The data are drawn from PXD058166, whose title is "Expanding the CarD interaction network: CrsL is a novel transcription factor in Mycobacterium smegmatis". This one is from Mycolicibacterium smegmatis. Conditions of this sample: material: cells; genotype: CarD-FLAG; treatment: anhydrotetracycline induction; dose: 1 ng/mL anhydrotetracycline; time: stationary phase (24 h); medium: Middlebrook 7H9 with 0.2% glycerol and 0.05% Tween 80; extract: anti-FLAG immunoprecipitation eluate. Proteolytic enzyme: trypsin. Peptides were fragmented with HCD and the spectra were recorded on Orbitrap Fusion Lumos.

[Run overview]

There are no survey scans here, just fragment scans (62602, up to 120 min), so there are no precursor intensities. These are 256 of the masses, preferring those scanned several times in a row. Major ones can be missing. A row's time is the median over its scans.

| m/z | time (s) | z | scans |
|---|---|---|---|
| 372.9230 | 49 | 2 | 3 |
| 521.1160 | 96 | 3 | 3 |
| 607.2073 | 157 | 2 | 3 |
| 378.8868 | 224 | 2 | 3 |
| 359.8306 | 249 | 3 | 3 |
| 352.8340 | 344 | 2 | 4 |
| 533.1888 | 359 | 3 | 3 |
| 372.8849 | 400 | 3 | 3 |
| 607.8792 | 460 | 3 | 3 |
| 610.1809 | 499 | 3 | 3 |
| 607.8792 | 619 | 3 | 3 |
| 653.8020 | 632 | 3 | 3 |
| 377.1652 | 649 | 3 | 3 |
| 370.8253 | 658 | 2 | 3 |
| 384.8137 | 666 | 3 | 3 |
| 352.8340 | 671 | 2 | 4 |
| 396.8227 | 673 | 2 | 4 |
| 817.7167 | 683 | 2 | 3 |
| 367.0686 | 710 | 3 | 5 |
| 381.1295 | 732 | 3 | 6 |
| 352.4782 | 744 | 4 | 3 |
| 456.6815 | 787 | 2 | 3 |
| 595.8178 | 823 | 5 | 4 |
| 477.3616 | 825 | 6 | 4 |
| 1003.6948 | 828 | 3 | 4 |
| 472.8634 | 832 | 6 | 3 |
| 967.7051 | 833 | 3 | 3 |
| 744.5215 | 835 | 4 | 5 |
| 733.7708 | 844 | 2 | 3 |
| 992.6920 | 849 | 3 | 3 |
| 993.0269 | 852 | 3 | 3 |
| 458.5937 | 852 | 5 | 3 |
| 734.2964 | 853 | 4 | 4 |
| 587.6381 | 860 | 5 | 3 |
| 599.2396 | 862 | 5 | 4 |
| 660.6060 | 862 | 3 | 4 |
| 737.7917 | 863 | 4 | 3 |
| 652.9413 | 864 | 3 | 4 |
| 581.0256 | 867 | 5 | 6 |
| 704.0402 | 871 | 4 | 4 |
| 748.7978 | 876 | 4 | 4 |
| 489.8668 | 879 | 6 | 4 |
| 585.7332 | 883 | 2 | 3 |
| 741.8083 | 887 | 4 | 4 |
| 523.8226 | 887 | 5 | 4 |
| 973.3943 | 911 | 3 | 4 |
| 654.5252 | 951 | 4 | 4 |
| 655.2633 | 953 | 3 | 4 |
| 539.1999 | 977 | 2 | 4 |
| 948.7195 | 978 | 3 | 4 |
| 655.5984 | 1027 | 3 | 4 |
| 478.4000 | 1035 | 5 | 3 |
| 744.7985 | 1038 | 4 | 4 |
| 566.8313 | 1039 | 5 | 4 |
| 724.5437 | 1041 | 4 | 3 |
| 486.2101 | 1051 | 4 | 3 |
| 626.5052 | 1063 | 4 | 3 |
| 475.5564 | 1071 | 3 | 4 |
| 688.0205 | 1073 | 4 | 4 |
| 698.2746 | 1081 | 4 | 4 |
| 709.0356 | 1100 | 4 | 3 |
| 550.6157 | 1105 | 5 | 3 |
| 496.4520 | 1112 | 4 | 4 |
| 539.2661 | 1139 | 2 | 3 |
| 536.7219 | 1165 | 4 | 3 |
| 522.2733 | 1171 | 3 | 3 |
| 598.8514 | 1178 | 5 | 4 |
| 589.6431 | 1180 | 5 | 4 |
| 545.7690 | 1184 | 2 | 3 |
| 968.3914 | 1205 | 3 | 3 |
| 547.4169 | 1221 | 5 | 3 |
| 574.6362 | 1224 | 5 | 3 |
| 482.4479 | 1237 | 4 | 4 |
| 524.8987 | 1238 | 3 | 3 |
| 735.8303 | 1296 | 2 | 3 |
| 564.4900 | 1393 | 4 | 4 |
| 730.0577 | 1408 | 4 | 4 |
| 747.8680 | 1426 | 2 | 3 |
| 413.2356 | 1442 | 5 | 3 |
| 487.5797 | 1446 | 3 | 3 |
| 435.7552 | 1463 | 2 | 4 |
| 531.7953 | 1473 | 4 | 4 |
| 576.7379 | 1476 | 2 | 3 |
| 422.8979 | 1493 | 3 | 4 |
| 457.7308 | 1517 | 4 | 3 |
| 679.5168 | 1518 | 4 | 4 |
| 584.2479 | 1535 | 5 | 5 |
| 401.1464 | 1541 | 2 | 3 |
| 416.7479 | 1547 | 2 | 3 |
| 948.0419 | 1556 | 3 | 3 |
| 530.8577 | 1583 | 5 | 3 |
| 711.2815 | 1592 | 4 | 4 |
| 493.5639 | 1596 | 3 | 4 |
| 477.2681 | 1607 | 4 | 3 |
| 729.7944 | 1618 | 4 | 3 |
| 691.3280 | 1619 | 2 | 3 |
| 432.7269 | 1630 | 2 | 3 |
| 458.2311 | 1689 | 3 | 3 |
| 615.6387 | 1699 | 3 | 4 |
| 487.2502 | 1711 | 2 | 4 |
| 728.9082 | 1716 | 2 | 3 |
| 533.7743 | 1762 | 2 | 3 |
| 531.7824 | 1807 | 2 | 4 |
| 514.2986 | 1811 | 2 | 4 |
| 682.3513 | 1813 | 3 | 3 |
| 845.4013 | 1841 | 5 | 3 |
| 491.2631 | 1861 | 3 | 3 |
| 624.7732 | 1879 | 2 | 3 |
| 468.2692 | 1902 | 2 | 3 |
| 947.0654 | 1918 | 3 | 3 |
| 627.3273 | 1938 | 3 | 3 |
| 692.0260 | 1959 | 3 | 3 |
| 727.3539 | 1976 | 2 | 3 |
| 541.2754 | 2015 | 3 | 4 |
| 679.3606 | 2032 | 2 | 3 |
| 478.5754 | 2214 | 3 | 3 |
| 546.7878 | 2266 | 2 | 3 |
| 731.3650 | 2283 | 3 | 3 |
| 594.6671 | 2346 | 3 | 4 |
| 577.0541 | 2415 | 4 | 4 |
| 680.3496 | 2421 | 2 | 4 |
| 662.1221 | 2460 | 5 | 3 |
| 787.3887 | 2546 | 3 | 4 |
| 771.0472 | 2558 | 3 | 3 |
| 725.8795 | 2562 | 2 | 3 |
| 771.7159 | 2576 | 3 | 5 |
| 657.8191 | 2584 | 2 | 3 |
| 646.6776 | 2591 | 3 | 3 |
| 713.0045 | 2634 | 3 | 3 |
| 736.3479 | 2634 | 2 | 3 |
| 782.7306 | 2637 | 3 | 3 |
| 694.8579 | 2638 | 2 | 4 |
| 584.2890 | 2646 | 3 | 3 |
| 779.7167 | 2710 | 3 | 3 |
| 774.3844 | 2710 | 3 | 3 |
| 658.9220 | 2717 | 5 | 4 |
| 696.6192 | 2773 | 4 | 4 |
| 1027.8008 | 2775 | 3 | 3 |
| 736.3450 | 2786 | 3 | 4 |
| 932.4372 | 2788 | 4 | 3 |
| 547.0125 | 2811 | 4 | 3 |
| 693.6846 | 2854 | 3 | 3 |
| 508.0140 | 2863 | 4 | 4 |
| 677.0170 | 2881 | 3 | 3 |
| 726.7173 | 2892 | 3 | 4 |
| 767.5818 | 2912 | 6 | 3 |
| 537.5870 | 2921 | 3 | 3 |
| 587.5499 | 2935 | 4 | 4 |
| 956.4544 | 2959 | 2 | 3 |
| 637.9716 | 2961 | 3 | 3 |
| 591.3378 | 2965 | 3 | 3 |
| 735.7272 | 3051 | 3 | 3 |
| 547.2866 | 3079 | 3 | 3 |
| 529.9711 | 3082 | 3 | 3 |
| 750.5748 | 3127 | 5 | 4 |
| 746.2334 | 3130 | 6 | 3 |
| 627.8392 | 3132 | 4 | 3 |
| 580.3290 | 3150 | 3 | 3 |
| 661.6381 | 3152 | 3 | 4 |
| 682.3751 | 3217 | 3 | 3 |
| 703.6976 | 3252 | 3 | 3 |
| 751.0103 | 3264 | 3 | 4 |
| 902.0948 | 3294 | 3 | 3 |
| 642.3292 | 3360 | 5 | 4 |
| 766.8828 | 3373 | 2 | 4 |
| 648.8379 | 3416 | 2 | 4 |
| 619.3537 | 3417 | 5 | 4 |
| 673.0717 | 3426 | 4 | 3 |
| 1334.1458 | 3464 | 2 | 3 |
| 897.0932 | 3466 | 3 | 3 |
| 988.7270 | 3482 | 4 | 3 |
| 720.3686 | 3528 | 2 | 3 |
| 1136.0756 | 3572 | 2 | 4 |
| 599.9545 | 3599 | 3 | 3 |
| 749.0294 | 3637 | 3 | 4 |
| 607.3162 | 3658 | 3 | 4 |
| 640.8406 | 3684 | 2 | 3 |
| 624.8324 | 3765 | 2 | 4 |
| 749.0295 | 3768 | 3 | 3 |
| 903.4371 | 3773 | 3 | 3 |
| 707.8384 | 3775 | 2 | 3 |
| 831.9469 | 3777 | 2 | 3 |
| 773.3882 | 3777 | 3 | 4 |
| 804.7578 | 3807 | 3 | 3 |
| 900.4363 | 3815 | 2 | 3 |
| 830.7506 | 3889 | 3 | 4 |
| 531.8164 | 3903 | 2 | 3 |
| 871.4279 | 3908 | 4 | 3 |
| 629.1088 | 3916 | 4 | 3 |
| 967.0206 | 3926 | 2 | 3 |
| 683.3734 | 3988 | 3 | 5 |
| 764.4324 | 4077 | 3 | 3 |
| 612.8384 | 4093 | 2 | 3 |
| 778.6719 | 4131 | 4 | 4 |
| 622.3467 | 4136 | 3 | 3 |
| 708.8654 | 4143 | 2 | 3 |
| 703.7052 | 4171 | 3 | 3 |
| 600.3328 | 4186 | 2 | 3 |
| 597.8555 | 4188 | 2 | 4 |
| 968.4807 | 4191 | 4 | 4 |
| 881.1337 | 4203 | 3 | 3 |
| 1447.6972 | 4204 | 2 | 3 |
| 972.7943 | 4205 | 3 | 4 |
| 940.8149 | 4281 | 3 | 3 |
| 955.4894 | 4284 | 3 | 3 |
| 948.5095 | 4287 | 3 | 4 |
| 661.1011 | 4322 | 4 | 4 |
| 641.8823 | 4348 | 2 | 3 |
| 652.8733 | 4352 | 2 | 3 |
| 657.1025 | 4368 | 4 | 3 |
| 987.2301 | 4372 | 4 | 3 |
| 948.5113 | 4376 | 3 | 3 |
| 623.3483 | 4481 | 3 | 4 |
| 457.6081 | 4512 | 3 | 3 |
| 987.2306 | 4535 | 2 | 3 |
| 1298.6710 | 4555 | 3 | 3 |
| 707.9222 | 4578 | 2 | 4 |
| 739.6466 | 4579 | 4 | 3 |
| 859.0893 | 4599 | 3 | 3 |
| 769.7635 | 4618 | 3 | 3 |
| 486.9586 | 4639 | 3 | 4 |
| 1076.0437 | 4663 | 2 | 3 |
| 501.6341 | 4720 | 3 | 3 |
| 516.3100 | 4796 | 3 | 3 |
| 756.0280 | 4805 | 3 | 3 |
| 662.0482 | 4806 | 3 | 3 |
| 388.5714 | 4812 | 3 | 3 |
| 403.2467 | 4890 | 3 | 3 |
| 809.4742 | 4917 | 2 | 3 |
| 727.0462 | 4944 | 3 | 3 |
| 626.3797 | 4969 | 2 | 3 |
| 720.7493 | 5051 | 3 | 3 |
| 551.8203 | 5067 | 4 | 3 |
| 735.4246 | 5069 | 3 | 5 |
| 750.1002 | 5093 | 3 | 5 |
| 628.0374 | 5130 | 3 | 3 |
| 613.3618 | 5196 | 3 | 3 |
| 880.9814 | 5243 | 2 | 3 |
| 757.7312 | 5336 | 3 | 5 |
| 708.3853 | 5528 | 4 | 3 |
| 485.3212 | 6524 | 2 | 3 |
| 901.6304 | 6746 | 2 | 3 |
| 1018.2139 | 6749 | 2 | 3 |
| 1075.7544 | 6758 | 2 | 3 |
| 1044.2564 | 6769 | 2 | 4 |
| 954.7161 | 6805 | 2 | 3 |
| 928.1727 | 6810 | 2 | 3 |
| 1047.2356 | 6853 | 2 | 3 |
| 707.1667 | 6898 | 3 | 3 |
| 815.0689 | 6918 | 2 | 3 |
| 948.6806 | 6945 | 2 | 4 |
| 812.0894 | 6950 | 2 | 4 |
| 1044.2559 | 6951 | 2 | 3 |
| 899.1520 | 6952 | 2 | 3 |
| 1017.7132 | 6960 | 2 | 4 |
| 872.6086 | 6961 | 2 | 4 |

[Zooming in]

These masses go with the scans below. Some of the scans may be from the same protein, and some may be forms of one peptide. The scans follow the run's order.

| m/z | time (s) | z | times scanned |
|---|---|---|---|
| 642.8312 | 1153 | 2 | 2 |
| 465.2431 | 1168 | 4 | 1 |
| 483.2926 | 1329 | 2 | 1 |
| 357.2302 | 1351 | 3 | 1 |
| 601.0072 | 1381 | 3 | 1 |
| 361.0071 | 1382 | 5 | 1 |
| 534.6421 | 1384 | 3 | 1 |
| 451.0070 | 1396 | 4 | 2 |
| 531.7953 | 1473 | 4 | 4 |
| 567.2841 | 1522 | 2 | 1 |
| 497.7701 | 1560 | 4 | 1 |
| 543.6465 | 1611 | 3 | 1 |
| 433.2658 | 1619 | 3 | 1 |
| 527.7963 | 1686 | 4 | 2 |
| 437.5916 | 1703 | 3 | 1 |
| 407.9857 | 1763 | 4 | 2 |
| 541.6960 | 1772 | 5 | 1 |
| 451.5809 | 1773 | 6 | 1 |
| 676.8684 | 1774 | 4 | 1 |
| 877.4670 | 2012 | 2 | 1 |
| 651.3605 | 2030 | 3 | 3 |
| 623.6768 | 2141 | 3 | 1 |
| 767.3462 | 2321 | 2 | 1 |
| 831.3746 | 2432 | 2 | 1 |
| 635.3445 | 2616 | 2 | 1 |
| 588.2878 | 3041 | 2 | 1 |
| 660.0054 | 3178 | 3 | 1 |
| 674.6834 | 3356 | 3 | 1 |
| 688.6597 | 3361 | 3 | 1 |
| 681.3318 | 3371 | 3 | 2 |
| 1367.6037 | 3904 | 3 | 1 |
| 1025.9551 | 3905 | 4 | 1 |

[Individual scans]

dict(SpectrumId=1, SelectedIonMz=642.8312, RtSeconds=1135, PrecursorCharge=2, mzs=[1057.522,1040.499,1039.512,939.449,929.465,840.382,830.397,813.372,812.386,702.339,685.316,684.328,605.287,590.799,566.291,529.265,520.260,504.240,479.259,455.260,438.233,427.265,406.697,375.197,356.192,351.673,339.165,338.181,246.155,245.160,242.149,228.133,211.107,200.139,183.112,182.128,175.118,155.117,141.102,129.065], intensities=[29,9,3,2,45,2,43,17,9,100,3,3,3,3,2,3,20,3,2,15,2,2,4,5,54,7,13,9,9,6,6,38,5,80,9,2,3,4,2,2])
Possible peptides:
  NIQVQPTEEAR (99%)
Annotation: 175.118 = y1; 200.139 = a2; 211.107 = b2-NH3; 228.133 = b2; 242.149 = int(IQ); 246.155 = y2; 338.181 = b3-H2O; 339.165 = b3-NH3; 351.673 = y6++; 356.192 = b3; 375.197 = y3; 406.697 = y7-H2O++; 427.265 = a4; 438.233 = b4-NH3; 455.260 = b4; 504.240 = y4; 520.260 = y9-H2O++; 529.265 = y9++; 566.291 = b5-NH3; 605.287 = y5; 684.328 = y6-H2O; 685.316 = y6-NH3; 702.339 = y6; 812.386 = y7-H2O; 813.372 = y7-NH3; 830.397 = y7; 929.465 = y8; 1040.499 = y9-NH3; 1057.522 = y9

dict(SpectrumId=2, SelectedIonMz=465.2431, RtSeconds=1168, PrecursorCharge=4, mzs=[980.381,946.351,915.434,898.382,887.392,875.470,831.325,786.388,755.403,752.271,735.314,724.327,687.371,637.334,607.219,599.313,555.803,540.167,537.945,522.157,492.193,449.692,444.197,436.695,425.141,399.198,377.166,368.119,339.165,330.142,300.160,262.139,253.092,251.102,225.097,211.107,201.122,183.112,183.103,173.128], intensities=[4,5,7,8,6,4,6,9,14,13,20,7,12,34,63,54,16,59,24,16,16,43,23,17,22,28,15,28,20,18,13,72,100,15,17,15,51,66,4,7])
Possible peptides:
  EVQEVYRAQGVSIHDK (90%)
Annotation: 201.122 = a2; 211.107 = b2-H2O; 262.139 = y2; 300.160 = y5++; 339.165 = b3-H2O; 399.198 = y3; 555.803 = y10++; 599.313 = y5; 637.334 = y11++; 755.403 = y7

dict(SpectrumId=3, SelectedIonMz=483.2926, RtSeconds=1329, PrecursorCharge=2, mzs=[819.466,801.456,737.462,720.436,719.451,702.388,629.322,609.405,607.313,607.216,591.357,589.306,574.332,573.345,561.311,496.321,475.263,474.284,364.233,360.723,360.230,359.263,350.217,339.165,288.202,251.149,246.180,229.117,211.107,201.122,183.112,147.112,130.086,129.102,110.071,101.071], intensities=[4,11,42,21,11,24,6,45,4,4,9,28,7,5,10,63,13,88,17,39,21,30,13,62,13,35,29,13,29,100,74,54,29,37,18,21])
Possible peptides:
  EVQIHLVK (99%)
Annotation: 101.071 = immonium Q; 110.071 = immonium H; 129.102 = y1-H2O; 130.086 = y1-NH3; 147.112 = y1; 201.122 = a2; 211.107 = b2-H2O; 229.117 = b2; 246.180 = y2; 251.149 = int(IH); 339.165 = b3-H2O; 350.217 = int(HLV); 359.263 = y3; 360.723 = y6-NH3++; 364.233 = int(IHL); 474.284 = p-H2O++; 496.321 = y4; 589.306 = b5-H2O; 607.313 = b5; 609.405 = y5; 702.388 = b6-H2O; 720.436 = y6-NH3; 737.462 = y6; 801.456 = b7-H2O; 819.466 = b7

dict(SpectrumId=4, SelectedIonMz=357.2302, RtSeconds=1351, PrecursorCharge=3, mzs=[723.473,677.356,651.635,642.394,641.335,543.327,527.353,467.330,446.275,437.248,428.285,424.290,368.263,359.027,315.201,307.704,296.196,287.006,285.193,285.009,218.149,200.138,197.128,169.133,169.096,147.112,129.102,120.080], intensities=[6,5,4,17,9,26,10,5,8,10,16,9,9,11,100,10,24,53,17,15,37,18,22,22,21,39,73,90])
Possible peptides:
  FAKPVVLPAK (99%)
Annotation: 120.080 = immonium F; 129.102 = y1-H2O; 147.112 = y1; 169.096 = int(PA); 169.133 = int(PV-CO); 197.128 = int(PV); 200.138 = y2-H2O; 218.149 = y2; 296.196 = int(PVV); 315.201 = y3; 424.290 = int(KPVV); 428.285 = y4; 527.353 = y5; 543.327 = b5; 642.394 = b6; 723.473 = y7

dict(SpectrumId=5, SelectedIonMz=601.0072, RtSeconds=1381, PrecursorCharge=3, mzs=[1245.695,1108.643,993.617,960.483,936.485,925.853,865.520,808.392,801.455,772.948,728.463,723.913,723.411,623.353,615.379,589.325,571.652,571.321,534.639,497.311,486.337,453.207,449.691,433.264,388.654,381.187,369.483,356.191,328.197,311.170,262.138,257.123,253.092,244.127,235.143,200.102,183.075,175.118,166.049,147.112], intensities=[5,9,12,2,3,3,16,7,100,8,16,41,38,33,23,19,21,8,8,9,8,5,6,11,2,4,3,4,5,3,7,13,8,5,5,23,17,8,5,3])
Possible peptides:
  AQGVSIHDKHIEVIVR (99%)
Annotation: 175.118 = y1; 183.075 = b2-NH3; 200.102 = b2; 244.127 = int(DK); 253.092 = int(HD); 257.123 = b3; 328.197 = a4; 356.191 = b4; 381.187 = int(HDK); 433.264 = y7++; 453.207 = int(SIHD); 486.337 = y4; 497.311 = y8++; 534.639 = y14+++; 615.379 = y5; 623.353 = y10++; 723.411 = y12++; 723.913 = y12++ 13C; 728.463 = y6; 772.948 = y13++; 801.455 = y14++; 808.392 = b8; 865.520 = y7; 936.485 = b9; 993.617 = y8; 1108.643 = y9; 1245.695 = y10

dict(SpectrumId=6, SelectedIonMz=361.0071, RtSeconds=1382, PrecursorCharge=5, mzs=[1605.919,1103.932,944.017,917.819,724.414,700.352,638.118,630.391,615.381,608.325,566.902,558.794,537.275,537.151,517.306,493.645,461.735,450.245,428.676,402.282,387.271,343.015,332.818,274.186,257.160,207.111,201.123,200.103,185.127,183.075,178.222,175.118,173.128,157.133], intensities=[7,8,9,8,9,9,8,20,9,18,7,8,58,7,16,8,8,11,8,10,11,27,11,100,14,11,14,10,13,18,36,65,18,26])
The same neutral mass as scan 5, in a different charge state and at about the same time. Shared peaks include scan 5's b2, y1 and y5.
Possible peptides:
  AQGVSIHDKHIEVIVR (90%)
Annotation: 173.128 = int(SI-CO); 175.118 = y1; 183.075 = b2-NH3; 200.103 = b2; 201.123 = int(SI); 257.160 = y2-NH3; 274.186 = y2; 387.271 = y3; 537.275 = b10++; 615.381 = y5

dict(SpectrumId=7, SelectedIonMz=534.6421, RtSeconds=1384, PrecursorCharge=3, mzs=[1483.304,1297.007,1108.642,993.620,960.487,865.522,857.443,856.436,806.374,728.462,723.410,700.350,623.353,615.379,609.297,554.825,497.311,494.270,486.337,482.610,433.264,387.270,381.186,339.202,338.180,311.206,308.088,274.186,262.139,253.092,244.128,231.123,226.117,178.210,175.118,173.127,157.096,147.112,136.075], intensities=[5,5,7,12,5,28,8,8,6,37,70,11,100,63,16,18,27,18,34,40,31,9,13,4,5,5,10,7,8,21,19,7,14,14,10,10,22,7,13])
Relative to scan 6, this peptide measures about 199.09 Da lighter. The peaks in common include scan 6's y1, y2, y3 and y5.
Possible peptides:
  GVSIHDKHIEVIVR (99%)
Annotation: 157.096 = b2; 175.118 = y1; 226.117 = b3-H2O; 244.128 = b3; 253.092 = int(HD); 274.186 = y2; 338.180 = int(SIH); 339.202 = b4-H2O; 381.186 = int(HDK); 387.270 = y3; 433.264 = y7++; 482.610 = y12+++; 486.337 = y4; 494.270 = b5; 497.311 = y8++; 554.825 = y9++; 609.297 = b6; 615.379 = y5; 623.353 = y10++; 723.410 = y12++; 728.462 = y6; 856.436 = b8-H2O; 857.443 = b8-H2O 13C; 865.522 = y7; 993.620 = y8; 1108.642 = y9

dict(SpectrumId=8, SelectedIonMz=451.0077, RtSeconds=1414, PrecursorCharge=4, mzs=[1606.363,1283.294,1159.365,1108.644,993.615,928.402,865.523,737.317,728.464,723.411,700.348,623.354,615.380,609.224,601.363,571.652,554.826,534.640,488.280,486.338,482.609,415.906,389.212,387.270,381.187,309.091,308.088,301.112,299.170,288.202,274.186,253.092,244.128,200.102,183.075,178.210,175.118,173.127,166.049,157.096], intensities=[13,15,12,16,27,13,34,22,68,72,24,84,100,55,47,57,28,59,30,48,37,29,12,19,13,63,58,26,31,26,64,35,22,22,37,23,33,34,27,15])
Same neutral mass as scan 5, in a different charge state. Shared peaks include that scan's y5, y6, y7, y8, y9, y10++, y12++ and y14+++.
Possible peptides:
  AQGVSIHDKHIEVIVR (99%)
Annotation: 157.096 = int(GV); 175.118 = y1; 183.075 = b2-NH3; 200.102 = b2; 244.128 = int(DK); 253.092 = int(HD); 274.186 = y2; 381.187 = int(HDK); 387.270 = y3; 415.906 = y10+++; 482.609 = y12+++; 486.338 = y4; 534.640 = y14+++; 554.826 = y9++; 615.380 = y5; 623.354 = y10++; 723.411 = y12++; 728.464 = y6; 865.523 = y7; 993.615 = y8; 1108.644 = y9

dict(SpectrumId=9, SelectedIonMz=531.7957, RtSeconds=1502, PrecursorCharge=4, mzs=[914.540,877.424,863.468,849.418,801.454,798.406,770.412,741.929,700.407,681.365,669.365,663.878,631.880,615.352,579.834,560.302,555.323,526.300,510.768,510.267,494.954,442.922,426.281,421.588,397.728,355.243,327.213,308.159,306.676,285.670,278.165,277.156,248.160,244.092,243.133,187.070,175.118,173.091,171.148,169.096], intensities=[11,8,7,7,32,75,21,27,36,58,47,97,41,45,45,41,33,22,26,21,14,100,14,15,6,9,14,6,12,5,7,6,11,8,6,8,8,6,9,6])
Possible peptides:
  RVVAEGGEPAAGRPVLM[Oxidation]GITK (90%)
Annotation: 169.096 = int(PA); 187.070 = int(EG); 244.092 = int(EGG); 248.160 = y2; 278.165 = b5++; 306.676 = b6++; 355.243 = b3; 426.281 = b4; 442.922 = y13+++; 510.267 = b11-H2O++; 510.768 = b11-H2O++ 13C; 555.323 = b5; 579.834 = y11++; 615.352 = y12++; 631.880 = y13-CH4SO++; 663.878 = y13++; 669.365 = b7; 770.412 = a8; 798.406 = b8

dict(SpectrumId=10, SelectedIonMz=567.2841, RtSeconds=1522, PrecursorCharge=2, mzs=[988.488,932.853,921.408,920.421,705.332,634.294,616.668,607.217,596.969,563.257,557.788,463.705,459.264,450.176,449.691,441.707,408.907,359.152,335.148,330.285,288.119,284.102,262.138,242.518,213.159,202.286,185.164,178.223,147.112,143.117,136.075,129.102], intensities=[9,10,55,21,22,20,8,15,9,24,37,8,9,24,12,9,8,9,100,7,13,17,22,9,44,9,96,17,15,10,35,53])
Possible peptides:
  VLTDAAIN[Deamidated]C[Carbamidomethyl]R (99%)
Annotation: 185.164 = a2; 213.159 = b2; 288.119 = int(TDA); 335.148 = y2; 359.152 = int(TDAA); 450.176 = y3; 563.257 = y4; 634.294 = y5; 705.332 = y6; 921.408 = y8

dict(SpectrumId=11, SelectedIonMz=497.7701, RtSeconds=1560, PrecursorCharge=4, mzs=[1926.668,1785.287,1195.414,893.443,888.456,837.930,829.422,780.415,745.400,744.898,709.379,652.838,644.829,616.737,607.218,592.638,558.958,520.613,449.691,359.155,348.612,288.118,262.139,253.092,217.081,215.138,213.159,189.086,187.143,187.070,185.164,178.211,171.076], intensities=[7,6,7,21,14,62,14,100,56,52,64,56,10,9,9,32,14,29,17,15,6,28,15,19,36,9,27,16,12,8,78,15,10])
Possible peptides:
  VLTDAAINC[Carbamidomethyl]RSDKLNGLK (90%)
Annotation: 185.164 = a2; 187.070 = int(DA); 187.143 = int(LT-CO); 189.086 = int(TD-CO); 213.159 = b2; 215.138 = int(LT); 217.081 = int(TD); 288.118 = int(TDA); 359.155 = int(TDAA); 520.613 = y14+++; 558.958 = y15+++; 592.638 = y16+++; 652.838 = y11++; 709.379 = y12++; 744.898 = y13++; 745.400 = y13++ 13C; 780.415 = y14++; 829.422 = y15-NH3++; 837.930 = y15++; 888.456 = y16++

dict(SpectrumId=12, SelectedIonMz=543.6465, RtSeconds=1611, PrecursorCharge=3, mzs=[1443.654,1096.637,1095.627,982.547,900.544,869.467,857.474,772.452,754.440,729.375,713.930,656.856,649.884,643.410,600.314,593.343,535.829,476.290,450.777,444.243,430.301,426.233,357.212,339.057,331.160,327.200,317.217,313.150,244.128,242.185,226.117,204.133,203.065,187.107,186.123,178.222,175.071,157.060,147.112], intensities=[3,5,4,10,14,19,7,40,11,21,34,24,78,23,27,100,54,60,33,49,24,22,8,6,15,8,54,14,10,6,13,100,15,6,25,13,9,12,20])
Possible peptides:
  SDKLN[Deamidated]GLKENVIIGK (98%)
Annotation: 147.112 = y1; 175.071 = a2; 186.123 = y2-H2O; 187.107 = y2-NH3; 203.065 = b2; 204.133 = y2; 242.185 = int(KL); 244.128 = int(DK); 313.150 = b3-H2O; 317.217 = y3; 327.200 = int(NVI); 331.160 = b3; 357.212 = int(DKL); 426.233 = b4-H2O; 430.301 = y4; 444.243 = b4; 450.777 = y8++; 476.290 = y13+++; 535.829 = y10++; 593.343 = y11++; 600.314 = b11++; 643.410 = y6; 649.884 = y12++; 656.856 = b12++; 713.930 = y13++; 729.375 = b7; 754.440 = y7-H2O; 772.452 = y7; 857.474 = b8; 900.544 = y8

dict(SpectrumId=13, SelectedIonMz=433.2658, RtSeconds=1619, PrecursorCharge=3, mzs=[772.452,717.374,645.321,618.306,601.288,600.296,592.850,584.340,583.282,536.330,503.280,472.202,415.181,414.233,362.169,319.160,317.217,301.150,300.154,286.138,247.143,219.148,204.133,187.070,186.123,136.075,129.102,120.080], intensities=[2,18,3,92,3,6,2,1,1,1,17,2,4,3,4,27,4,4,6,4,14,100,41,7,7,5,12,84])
Relative to scan 12, this peptide measures about 331.14 Da lighter. Recurring here: that scan's y2, y3 and y7.
Possible peptides:
  LNGLKENVIIGK (90%)
Annotation: 129.102 = y1-H2O; 186.123 = y2-H2O; 204.133 = y2; 317.217 = y3; 584.340 = y11-NH3++; 592.850 = y11++; 772.452 = y7

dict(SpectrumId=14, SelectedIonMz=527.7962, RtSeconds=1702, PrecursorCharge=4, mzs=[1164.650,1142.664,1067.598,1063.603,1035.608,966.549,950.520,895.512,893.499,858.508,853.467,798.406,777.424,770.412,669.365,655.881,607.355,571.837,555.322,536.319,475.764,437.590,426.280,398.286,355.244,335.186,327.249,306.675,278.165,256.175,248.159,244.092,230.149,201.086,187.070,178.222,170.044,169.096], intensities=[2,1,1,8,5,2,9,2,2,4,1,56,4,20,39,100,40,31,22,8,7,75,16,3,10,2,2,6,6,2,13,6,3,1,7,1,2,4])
Against scan 9, the neutral mass is about 16.00 Da lighter. The peaks in common include that scan's b3, b4, b5, b5++, b6++, b7, b8 and y2. Moved by the same mass, divided by the ion's charge: scan 9's y11++ to 571.837, y12++ to 607.355, y13++ to 655.881, y13+++ to 437.590.
Possible peptides:
  RVVAEGGEPAAGRPVLMGITK (99%)
Annotation: 169.096 = int(PA); 187.070 = int(EG); 201.086 = int(AE); 230.149 = y2-H2O; 244.092 = int(EGG); 248.159 = y2; 256.175 = b2; 278.165 = b5++; 306.675 = b6++; 327.249 = a3; 335.186 = b7++; 355.244 = b3; 398.286 = a4; 426.280 = b4; 437.590 = y13+++; 536.319 = y10++; 555.322 = b5; 571.837 = y11++; 607.355 = y12++; 655.881 = y13++; 669.365 = b7; 770.412 = a8; 777.424 = y16++; 798.406 = b8; 858.508 = y8; 1142.664 = y11

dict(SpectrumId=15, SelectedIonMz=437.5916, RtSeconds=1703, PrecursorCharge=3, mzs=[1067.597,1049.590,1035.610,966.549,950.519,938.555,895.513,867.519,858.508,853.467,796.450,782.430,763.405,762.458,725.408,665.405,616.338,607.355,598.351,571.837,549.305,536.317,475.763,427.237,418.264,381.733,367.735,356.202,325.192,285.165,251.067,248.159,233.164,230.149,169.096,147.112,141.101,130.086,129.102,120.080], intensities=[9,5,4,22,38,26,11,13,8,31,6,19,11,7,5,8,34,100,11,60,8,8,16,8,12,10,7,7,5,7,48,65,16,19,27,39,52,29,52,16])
Compared with scan 14, this peptide measures about 797.40 Da lighter. Shared peaks include scan 14's y2, y8, y10++, y11++ and y12++.
Possible peptides:
  PAAGRPVLMGITK (99%)
Annotation: 129.102 = y1-H2O; 130.086 = y1-NH3; 141.101 = a2; 147.112 = y1; 169.096 = b2; 230.149 = y2-H2O; 248.159 = y2; 285.165 = int(AGR); 325.192 = b7++; 356.202 = int(AAGR); 381.733 = b8++; 418.264 = y4; 475.763 = b10++; 536.317 = y10++; 549.305 = y5; 571.837 = y11++; 598.351 = y12-H2O++; 607.355 = y12++; 762.458 = b8; 858.508 = y8; 950.519 = b10

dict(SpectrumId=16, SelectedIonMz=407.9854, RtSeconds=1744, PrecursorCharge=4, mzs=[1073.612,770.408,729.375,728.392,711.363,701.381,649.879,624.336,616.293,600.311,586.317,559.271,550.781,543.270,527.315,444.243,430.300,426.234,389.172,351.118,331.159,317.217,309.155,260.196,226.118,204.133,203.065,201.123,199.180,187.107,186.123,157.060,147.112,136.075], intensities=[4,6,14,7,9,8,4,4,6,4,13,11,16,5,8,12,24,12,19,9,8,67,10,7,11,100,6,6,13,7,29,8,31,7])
The same neutral mass as scan 12, in a different charge state, but 2 min later. The peaks in common include that scan's b4, b7, b11++, y1, y2, y3, y4 and y12++.
Possible peptides:
  SDKLN[Deamidated]GLKENVIIGK (98%)
Annotation: 147.112 = y1; 186.123 = y2-H2O; 187.107 = y2-NH3; 203.065 = b2; 204.133 = y2; 317.217 = y3; 331.159 = b3; 426.234 = b4-H2O; 430.300 = y4; 444.243 = b4; 527.315 = y10-NH3++; 550.781 = b10++; 559.271 = b5; 600.311 = b11++; 616.293 = b6; 649.879 = y12++; 701.381 = a7; 711.363 = b7-H2O; 729.375 = b7

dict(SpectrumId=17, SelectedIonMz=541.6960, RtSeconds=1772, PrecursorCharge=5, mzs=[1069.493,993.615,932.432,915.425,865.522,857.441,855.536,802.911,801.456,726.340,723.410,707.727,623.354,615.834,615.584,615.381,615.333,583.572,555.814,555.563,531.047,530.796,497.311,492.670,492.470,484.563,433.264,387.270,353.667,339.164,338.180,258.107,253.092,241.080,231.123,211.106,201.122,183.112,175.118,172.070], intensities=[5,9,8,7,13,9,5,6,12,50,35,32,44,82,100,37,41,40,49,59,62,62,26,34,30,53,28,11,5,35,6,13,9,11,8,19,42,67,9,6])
Compared with scan 8, the neutral mass is about 903.44 Da heavier. Recurring here: that scan's y1, y3, y5, y7, y8, y10++ and y12++.
Possible peptides:
  EVQEVYRAQGVSIHDKHIEVIVR (90%)
Annotation: 175.118 = y1; 201.122 = a2; 211.106 = b2-H2O; 338.180 = int(SIH); 339.164 = b3-H2O; 387.270 = y3; 433.264 = y7++; 497.311 = y8++; 615.381 = y5; 623.354 = y10++; 723.410 = y12++; 801.456 = y14++; 865.522 = y7; 993.615 = y8

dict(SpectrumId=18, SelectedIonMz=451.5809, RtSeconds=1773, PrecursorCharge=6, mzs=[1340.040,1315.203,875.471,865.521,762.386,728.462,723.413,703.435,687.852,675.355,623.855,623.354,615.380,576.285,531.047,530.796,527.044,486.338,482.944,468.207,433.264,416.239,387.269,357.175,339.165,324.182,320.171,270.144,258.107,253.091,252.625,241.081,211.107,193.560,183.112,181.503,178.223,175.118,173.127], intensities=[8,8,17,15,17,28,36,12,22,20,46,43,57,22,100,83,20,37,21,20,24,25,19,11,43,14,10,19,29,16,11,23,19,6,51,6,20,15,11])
Same neutral mass as scan 17, in a different charge state and at about the same time. Shared peaks include scan 17's y1, y3, y5, y7, y7++, y10++ and y12++.
Possible peptides:
  EVQEVYRAQGVSIHDKHIEVIVR (90%)
Annotation: 175.118 = y1; 211.107 = b2-H2O; 339.165 = b3-H2O; 357.175 = b3; 387.269 = y3; 433.264 = y7++; 468.207 = b4-H2O; 486.338 = y4; 615.380 = y5; 623.354 = y10++; 623.855 = y10++ 13C; 723.413 = y12++; 728.462 = y6; 865.521 = y7

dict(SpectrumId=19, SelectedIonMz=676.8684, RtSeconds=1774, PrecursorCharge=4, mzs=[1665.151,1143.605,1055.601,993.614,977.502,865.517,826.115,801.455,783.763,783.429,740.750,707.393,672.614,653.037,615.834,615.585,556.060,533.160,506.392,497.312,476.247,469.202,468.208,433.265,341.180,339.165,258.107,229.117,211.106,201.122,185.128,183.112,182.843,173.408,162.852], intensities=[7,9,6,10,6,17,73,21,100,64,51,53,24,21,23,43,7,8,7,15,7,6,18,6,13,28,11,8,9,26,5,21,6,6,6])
Same neutral mass as scan 17, at another charge and at about the same time. The peaks in common include that scan's y7, y7++, y8, y8++ and y14++.
Possible peptides:
  EVQEVYRAQGVSIHDKHIEVIVR (90%)
Annotation: 201.122 = a2; 211.106 = b2-H2O; 229.117 = b2; 258.107 = int(QE); 339.165 = b3-H2O; 433.265 = y7++; 468.208 = b4-H2O; 497.312 = y8++; 653.037 = y17+++; 672.614 = p-NH3++++; 707.393 = y18+++; 783.429 = y20+++; 783.763 = y20+++ 13C; 801.455 = y14++; 826.115 = y21+++; 865.517 = y7; 993.614 = y8

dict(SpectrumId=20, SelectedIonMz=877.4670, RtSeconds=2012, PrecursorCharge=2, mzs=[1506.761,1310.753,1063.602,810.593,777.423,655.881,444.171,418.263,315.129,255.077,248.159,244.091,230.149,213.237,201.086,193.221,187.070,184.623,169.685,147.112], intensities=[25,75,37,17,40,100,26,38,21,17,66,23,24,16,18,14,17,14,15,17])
Compared with scan 14, the neutral mass is about 354.24 Da lighter. Shared peaks include scan 14's y2, y13++ and y16++. Moved by the same mass: scan 14's b5 to 201.086 (b2 here), b7 to 315.129 (b4 here), b8 to 444.171 (b5 here).
Possible peptides:
  AEGGEPAAGRPVLMGITK (90%)
Annotation: 147.112 = y1; 187.070 = int(EG); 201.086 = b2; 230.149 = y2-H2O; 244.091 = int(EGG); 248.159 = y2; 315.129 = b4; 418.263 = y4; 444.171 = b5; 655.881 = y13++; 777.423 = y16++; 1310.753 = y13; 1506.761 = b16

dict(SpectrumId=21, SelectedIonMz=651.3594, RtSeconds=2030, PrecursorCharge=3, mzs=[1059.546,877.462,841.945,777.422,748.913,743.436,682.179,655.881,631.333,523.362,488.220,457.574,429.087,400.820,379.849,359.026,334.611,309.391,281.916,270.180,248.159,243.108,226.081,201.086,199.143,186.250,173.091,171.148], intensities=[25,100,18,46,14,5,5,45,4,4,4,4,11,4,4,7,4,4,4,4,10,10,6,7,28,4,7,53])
Against scan 14, the neutral mass is about 156.10 Da lighter. Shared peaks include scan 14's y2, y13++ and y16++. Shifted by that mass: scan 14's b3 to 199.143 (b2 here), b4 to 270.180 (b3 here).
Possible peptides:
  VVAEGGEPAAGRPVLMGITK (90%)
Annotation: 171.148 = a2; 173.091 = int(AE-CO); 199.143 = b2; 201.086 = int(AE); 248.159 = y2; 270.180 = b3; 655.881 = y13++; 748.913 = y15++; 777.422 = y16++; 841.945 = y17++; 877.462 = y18++

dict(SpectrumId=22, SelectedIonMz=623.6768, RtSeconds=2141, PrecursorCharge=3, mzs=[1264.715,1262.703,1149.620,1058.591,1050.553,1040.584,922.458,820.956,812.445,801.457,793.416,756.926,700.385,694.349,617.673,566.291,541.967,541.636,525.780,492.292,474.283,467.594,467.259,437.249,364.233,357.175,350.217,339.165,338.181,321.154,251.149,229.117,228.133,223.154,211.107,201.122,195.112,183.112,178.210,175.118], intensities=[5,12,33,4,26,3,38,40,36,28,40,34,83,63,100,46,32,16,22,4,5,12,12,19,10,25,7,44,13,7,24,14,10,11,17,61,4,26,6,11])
Compared with scan 3, this peptide measures about 903.44 Da heavier. Shared peaks include scan 3's b2. Shifted by that mass: scan 3's y1 to 1050.553 (y8 here), y2 to 1149.620 (y9 here), y3 to 1262.703 (y10 here).
Possible peptides:
  EVQIHLVKEVQEVYR (99%)
Annotation: 175.118 = y1; 201.122 = a2; 211.107 = b2-H2O; 223.154 = int(IH-CO); 228.133 = int(VQ); 229.117 = b2; 251.149 = int(IH); 321.154 = y2-NH3; 338.181 = y2; 339.165 = b3-H2O; 350.217 = int(HLV); 357.175 = b3; 364.233 = int(IHL); 437.249 = y3; 474.283 = b8++; 492.292 = int(QIHL); 525.780 = y8++; 566.291 = y4; 617.673 = p-H2O+++; 694.349 = y5; 700.385 = y11++; 756.926 = y12++; 793.416 = y6; 801.457 = b7-H2O; 812.445 = y13-NH3++; 820.956 = y13++; 922.458 = y7; 1050.553 = y8; 1058.591 = b9-H2O; 1149.620 = y9; 1262.703 = y10

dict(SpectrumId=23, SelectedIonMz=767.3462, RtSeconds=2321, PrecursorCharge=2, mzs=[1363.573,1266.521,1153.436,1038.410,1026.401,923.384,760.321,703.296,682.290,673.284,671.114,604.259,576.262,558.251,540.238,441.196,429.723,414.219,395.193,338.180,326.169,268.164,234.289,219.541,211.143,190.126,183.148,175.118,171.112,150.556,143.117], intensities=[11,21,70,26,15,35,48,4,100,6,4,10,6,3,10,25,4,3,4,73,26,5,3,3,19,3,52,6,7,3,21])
Possible peptides:
  AVPLDDYGYSDYR (99%)
Annotation: 143.117 = a2; 171.112 = b2; 175.118 = y1; 183.148 = int(PL-CO); 211.143 = int(PL); 268.164 = b3; 326.169 = int(PLD); 338.180 = y2; 441.196 = int(PLDD); 540.238 = y4; 604.259 = int(PLDDY); 673.284 = y11-H2O++; 682.290 = y11++; 703.296 = y5; 760.321 = y6; 923.384 = y7; 1038.410 = y8; 1153.436 = y9; 1266.521 = y10; 1363.573 = y11

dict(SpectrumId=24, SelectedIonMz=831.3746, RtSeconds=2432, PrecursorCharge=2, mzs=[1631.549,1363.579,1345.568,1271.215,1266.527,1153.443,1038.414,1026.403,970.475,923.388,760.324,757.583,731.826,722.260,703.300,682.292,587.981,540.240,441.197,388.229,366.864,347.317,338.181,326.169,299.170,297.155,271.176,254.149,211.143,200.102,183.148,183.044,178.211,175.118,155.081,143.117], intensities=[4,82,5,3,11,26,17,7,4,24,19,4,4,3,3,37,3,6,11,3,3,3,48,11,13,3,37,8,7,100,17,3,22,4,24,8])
Relative to scan 23, the neutral mass is about 128.06 Da heavier. Recurring here: scan 23's y5, y6, y7, y8, y9, y10, y11 and y11++. Moved by the same mass: scan 23's b2 to 299.170 (b4 here).
Possible peptides:
  GAAVPLDDYGYSDYR (99%)
Annotation: 175.118 = y1; 183.148 = int(PL-CO); 200.102 = b3; 211.143 = int(PL); 271.176 = a4; 299.170 = b4; 326.169 = int(PLD); 338.181 = y2; 441.197 = int(PLDD); 540.240 = y4; 682.292 = y11++; 703.300 = y5; 731.826 = y12++; 760.324 = y6; 923.388 = y7; 1038.414 = y8; 1153.443 = y9; 1266.527 = y10; 1345.568 = y11-H2O; 1363.579 = y11

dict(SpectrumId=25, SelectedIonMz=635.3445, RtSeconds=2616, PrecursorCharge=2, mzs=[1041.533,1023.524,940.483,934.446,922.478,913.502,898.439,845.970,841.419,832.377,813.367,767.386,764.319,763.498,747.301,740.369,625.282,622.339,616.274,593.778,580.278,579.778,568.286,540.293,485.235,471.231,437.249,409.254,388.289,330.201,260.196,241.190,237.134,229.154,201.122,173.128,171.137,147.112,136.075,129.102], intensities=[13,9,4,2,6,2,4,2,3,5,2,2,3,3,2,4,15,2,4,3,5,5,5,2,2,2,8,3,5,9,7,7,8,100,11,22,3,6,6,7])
Possible peptides:
  GYPHLTATVTPL (90%)
Annotation: 136.075 = immonium Y; 173.128 = int(TV-CO); 201.122 = int(TV); 229.154 = y2; 330.201 = y3; 540.293 = a5; 568.286 = b5; 740.369 = b7; 841.419 = b8; 922.478 = b9-H2O; 940.483 = b9; 1023.524 = b10-H2O; 1041.533 = b10

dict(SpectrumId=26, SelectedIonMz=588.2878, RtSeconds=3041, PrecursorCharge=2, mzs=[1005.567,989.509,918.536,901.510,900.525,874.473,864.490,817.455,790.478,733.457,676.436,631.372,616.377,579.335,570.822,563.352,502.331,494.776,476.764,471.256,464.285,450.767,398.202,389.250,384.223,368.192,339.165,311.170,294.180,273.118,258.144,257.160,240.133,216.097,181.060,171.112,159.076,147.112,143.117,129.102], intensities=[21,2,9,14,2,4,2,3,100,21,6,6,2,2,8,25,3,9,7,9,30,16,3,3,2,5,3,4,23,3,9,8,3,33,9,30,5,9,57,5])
Possible peptides:
  DADGWELTLR (90%)
Annotation: 159.076 = a2; 389.250 = y3; 502.331 = y4; 631.372 = y5; 817.455 = y6; 874.473 = y7; 989.509 = y8

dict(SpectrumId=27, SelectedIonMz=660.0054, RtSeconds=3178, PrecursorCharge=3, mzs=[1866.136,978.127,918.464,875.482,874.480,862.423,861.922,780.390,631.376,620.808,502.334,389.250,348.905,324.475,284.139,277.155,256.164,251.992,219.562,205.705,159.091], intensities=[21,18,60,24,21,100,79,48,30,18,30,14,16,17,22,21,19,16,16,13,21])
Relative to scan 26, the neutral mass is about 802.43 Da heavier. Shared peaks include that scan's y3, y4, y5 and y7.
Possible peptides:
  AALYVERDADGWELTLR (90%)
Annotation: 159.091 = immonium W; 256.164 = b3; 277.155 = int(LY); 389.250 = y3; 502.334 = y4; 631.376 = y5; 780.390 = y13++; 861.922 = y14++; 862.423 = y14++ 13C; 874.480 = y7; 918.464 = b8

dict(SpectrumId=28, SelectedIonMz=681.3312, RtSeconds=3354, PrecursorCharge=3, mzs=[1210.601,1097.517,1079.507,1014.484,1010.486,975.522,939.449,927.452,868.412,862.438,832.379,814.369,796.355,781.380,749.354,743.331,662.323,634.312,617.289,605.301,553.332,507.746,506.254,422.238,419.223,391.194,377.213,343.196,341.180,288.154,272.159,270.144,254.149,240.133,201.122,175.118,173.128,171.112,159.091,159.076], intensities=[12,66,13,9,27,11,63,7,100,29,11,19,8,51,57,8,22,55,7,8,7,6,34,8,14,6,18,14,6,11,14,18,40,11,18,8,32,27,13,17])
Possible peptides:
  ASLATDSWLSAASFQETTR (99%)
Annotation: 159.076 = b2; 159.091 = immonium W; 173.128 = int(SL-CO); 175.118 = y1; 201.122 = int(SL); 254.149 = b3-H2O; 272.159 = b3; 343.196 = b4; 377.213 = y3; 391.194 = y6++; 506.254 = y4; 617.289 = y5-NH3; 634.312 = y5; 781.380 = y6; 814.369 = b8-H2O; 832.379 = b8; 868.412 = y7; 927.452 = b9-H2O; 939.449 = y8; 1010.486 = y9; 1014.484 = b10-H2O; 1079.507 = y10-H2O; 1097.517 = y10; 1210.601 = y11

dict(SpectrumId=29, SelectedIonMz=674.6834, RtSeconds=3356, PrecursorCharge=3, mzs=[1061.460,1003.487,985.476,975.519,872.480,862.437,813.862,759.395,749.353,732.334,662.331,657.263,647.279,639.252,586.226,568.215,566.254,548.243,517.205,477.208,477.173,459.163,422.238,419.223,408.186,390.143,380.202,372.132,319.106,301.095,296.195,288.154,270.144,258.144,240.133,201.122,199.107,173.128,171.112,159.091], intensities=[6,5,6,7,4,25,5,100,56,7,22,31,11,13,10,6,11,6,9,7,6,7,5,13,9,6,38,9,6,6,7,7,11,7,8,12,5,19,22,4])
Possible peptides:
  VTIIDSGSTEFLPGSLTER (60%)
  other (40%)
Annotation: 173.128 = a2; 201.122 = b2; 240.133 = int(GSL-H2O); 258.144 = int(GSL); 296.195 = b3-H2O; 380.202 = y7++; 759.395 = y7; 872.480 = y8; 985.476 = b10-H2O; 1003.487 = b10

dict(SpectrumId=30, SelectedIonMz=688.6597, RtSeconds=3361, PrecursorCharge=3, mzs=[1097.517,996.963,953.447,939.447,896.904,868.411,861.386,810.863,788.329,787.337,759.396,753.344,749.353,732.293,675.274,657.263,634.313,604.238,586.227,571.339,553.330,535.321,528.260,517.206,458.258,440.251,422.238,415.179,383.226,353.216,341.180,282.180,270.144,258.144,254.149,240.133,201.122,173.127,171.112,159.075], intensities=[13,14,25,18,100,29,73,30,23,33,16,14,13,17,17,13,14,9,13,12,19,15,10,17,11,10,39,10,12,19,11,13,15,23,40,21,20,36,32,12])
Against scan 28, the neutral mass is about 21.99 Da heavier. The peaks in common include scan 28's b2, y5, y7, y8 and y10.
Possible peptides:
  ASLATDSWLSAASFQETTR with a sodium ion in place of a proton (+21.982 Da); the site is not settled (90%)
Annotation: 159.075 = b2; 173.127 = int(SL-CO); 201.122 = int(SL); 254.149 = b3-H2O; 634.313 = y5; 810.863 = y14++; 861.386 = y15++; 868.411 = y7; 896.904 = y16++; 939.447 = y8; 953.447 = y17++; 996.963 = y18++; 1097.517 = y10

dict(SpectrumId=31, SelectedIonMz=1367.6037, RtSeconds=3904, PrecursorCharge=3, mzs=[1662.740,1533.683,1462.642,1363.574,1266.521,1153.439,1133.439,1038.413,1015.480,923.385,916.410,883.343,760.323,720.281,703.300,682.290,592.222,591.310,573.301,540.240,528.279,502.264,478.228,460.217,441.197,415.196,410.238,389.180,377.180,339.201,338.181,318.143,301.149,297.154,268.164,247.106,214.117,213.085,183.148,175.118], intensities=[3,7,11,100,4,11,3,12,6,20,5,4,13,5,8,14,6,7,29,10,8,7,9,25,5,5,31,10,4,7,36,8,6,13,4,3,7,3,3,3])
Relative to scan 24, the neutral mass is about 2439.05 Da heavier. Recurring here: that scan's y5, y6, y7, y8, y9, y10, y11 and y11++.
Possible peptides:
  AAAYTIPSYEDQYYSPDFGQATGAAVPLDDYGYSDYR (90%)
Annotation: 175.118 = y1; 213.085 = int(PD); 214.117 = b3; 268.164 = int(AVP); 301.149 = int(QAT); 338.181 = y2; 339.201 = int(AAVP); 377.180 = b4; 441.197 = int(PLDD); 460.217 = b5-H2O; 478.228 = b5; 540.240 = y4; 573.301 = b6-H2O; 591.310 = b6; 592.222 = int(PSYED); 682.290 = y11++; 703.300 = y5; 720.281 = int(PSYEDQ); 760.323 = y6; 923.385 = y7; 1038.413 = y8; 1153.439 = y9; 1266.521 = y10; 1363.574 = y11; 1462.642 = y12; 1533.683 = y13

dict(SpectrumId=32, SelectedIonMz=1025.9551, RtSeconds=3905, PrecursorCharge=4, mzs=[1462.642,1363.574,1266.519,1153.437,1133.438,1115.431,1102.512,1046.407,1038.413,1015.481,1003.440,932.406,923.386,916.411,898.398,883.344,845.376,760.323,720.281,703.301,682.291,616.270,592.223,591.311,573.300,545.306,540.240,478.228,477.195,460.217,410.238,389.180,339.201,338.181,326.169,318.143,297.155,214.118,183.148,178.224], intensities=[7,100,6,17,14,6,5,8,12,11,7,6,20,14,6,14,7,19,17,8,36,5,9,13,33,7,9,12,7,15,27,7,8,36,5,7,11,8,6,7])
Same neutral mass as scan 31, in a different charge state and at about the same time. The peaks in common include scan 31's y6, y7, y8, y9, y10, y11, y11++ and y12.
Possible peptides:
  AAAYTIPSYEDQYYSPDFGQATGAAVPLDDYGYSDYR (90%)
Annotation: 214.118 = b3; 326.169 = int(PLD); 338.181 = y2; 339.201 = int(AAVP); 460.217 = b5-H2O; 477.195 = int(PSYE); 478.228 = b5; 540.240 = y4; 573.300 = b6-H2O; 591.311 = b6; 592.223 = int(PSYED); 616.270 = int(PDFGQA); 682.291 = y11++; 703.301 = y5; 720.281 = int(PSYEDQ); 760.323 = y6; 923.386 = y7; 1038.413 = y8; 1153.437 = y9; 1266.519 = y10; 1363.574 = y11; 1462.642 = y12

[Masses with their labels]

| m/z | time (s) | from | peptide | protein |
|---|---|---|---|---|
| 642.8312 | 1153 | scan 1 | NIQVQPTEEAR | rpoC |
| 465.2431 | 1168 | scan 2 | EVQEVYRAQGVSIHDK | rpoC |
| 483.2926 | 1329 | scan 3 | EVQIHLVK | rpoC |
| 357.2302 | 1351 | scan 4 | FAKPVVLPAK | MaoC-like dehydratase (I7F5F7) |
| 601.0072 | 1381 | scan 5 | AQGVSIHDKHIEVIVR | rpoC |
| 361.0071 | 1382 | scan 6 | AQGVSIHDKHIEVIVR | rpoC |
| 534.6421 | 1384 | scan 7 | GVSIHDKHIEVIVR | rpoC |
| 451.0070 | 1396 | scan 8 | AQGVSIHDKHIEVIVR | rpoC |
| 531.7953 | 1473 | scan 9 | RVVAEGGEPAAGRPVLM[Oxidation]GITK | rpoC |
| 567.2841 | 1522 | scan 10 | VLTDAAIN[Deamidated]C[Carbamidomethyl]R | rpoC |
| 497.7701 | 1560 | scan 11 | VLTDAAINC[Carbamidomethyl]RSDKLNGLK | rpoC |
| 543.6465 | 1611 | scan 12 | SDKLN[Deamidated]GLKENVIIGK | rpoC |
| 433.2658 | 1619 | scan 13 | LNGLKENVIIGK | rpoC |
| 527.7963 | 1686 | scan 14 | RVVAEGGEPAAGRPVLMGITK | rpoC |
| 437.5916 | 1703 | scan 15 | PAAGRPVLMGITK | rpoC |
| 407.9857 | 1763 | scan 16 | SDKLN[Deamidated]GLKENVIIGK | rpoC |
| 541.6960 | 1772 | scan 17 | EVQEVYRAQGVSIHDKHIEVIVR | rpoC |
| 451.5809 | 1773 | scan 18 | EVQEVYRAQGVSIHDKHIEVIVR | rpoC |
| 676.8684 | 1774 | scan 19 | EVQEVYRAQGVSIHDKHIEVIVR | rpoC |
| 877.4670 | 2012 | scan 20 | AEGGEPAAGRPVLMGITK | rpoC |
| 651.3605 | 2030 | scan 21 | VVAEGGEPAAGRPVLMGITK | rpoC |
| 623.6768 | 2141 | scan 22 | EVQIHLVKEVQEVYR | rpoC |
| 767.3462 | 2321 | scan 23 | AVPLDDYGYSDYR | rpoC |
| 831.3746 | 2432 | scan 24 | GAAVPLDDYGYSDYR | rpoC |
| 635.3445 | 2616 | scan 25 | GYPHLTATVTPL | MaoC-like dehydratase (I7F5F7) |
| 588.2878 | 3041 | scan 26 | DADGWELTLR | MaoC-like dehydratase (I7F5F7) |
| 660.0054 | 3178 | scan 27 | AALYVERDADGWELTLR | MaoC-like dehydratase (I7F5F7) |
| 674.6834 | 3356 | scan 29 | VTIIDSGSTEFLPGSLTER (uncertain) | rpoC, if the peptide is right |
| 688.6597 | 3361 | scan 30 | ASLATDSWLSAASFQETTR plus a sodium ion in place of a proton (+21.982 Da), site not determined | rpoC |
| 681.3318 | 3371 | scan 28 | ASLATDSWLSAASFQETTR | rpoC |
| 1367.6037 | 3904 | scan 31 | AAAYTIPSYEDQYYSPDFGQATGAAVPLDDYGYSDYR | rpoC |
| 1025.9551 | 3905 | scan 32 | AAAYTIPSYEDQYYSPDFGQATGAAVPLDDYGYSDYR | rpoC |

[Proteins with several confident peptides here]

- Scans 1, 2, 3, 5, 6, 7, 8, 9, 10, 11, 12, 13, 14, 15, 16, 17, 18, 19, 20, 21, 22, 23, 24, 28, 30, 31 and 32: 19 peptides of DNA-directed RNA polymerase subunit beta' (rpoC, A0QS66). These scans cover residues 1130-1160, 1193-1257 and 1270-1317 of its 1317 residues. Scan 29 may belong here too.
- Scans 4, 25, 26 and 27: 4 peptides of MaoC-like dehydratase (MSMEI_0364, I7F5F7). These scans cover residues 243-269 and 274-285 of its 285 residues.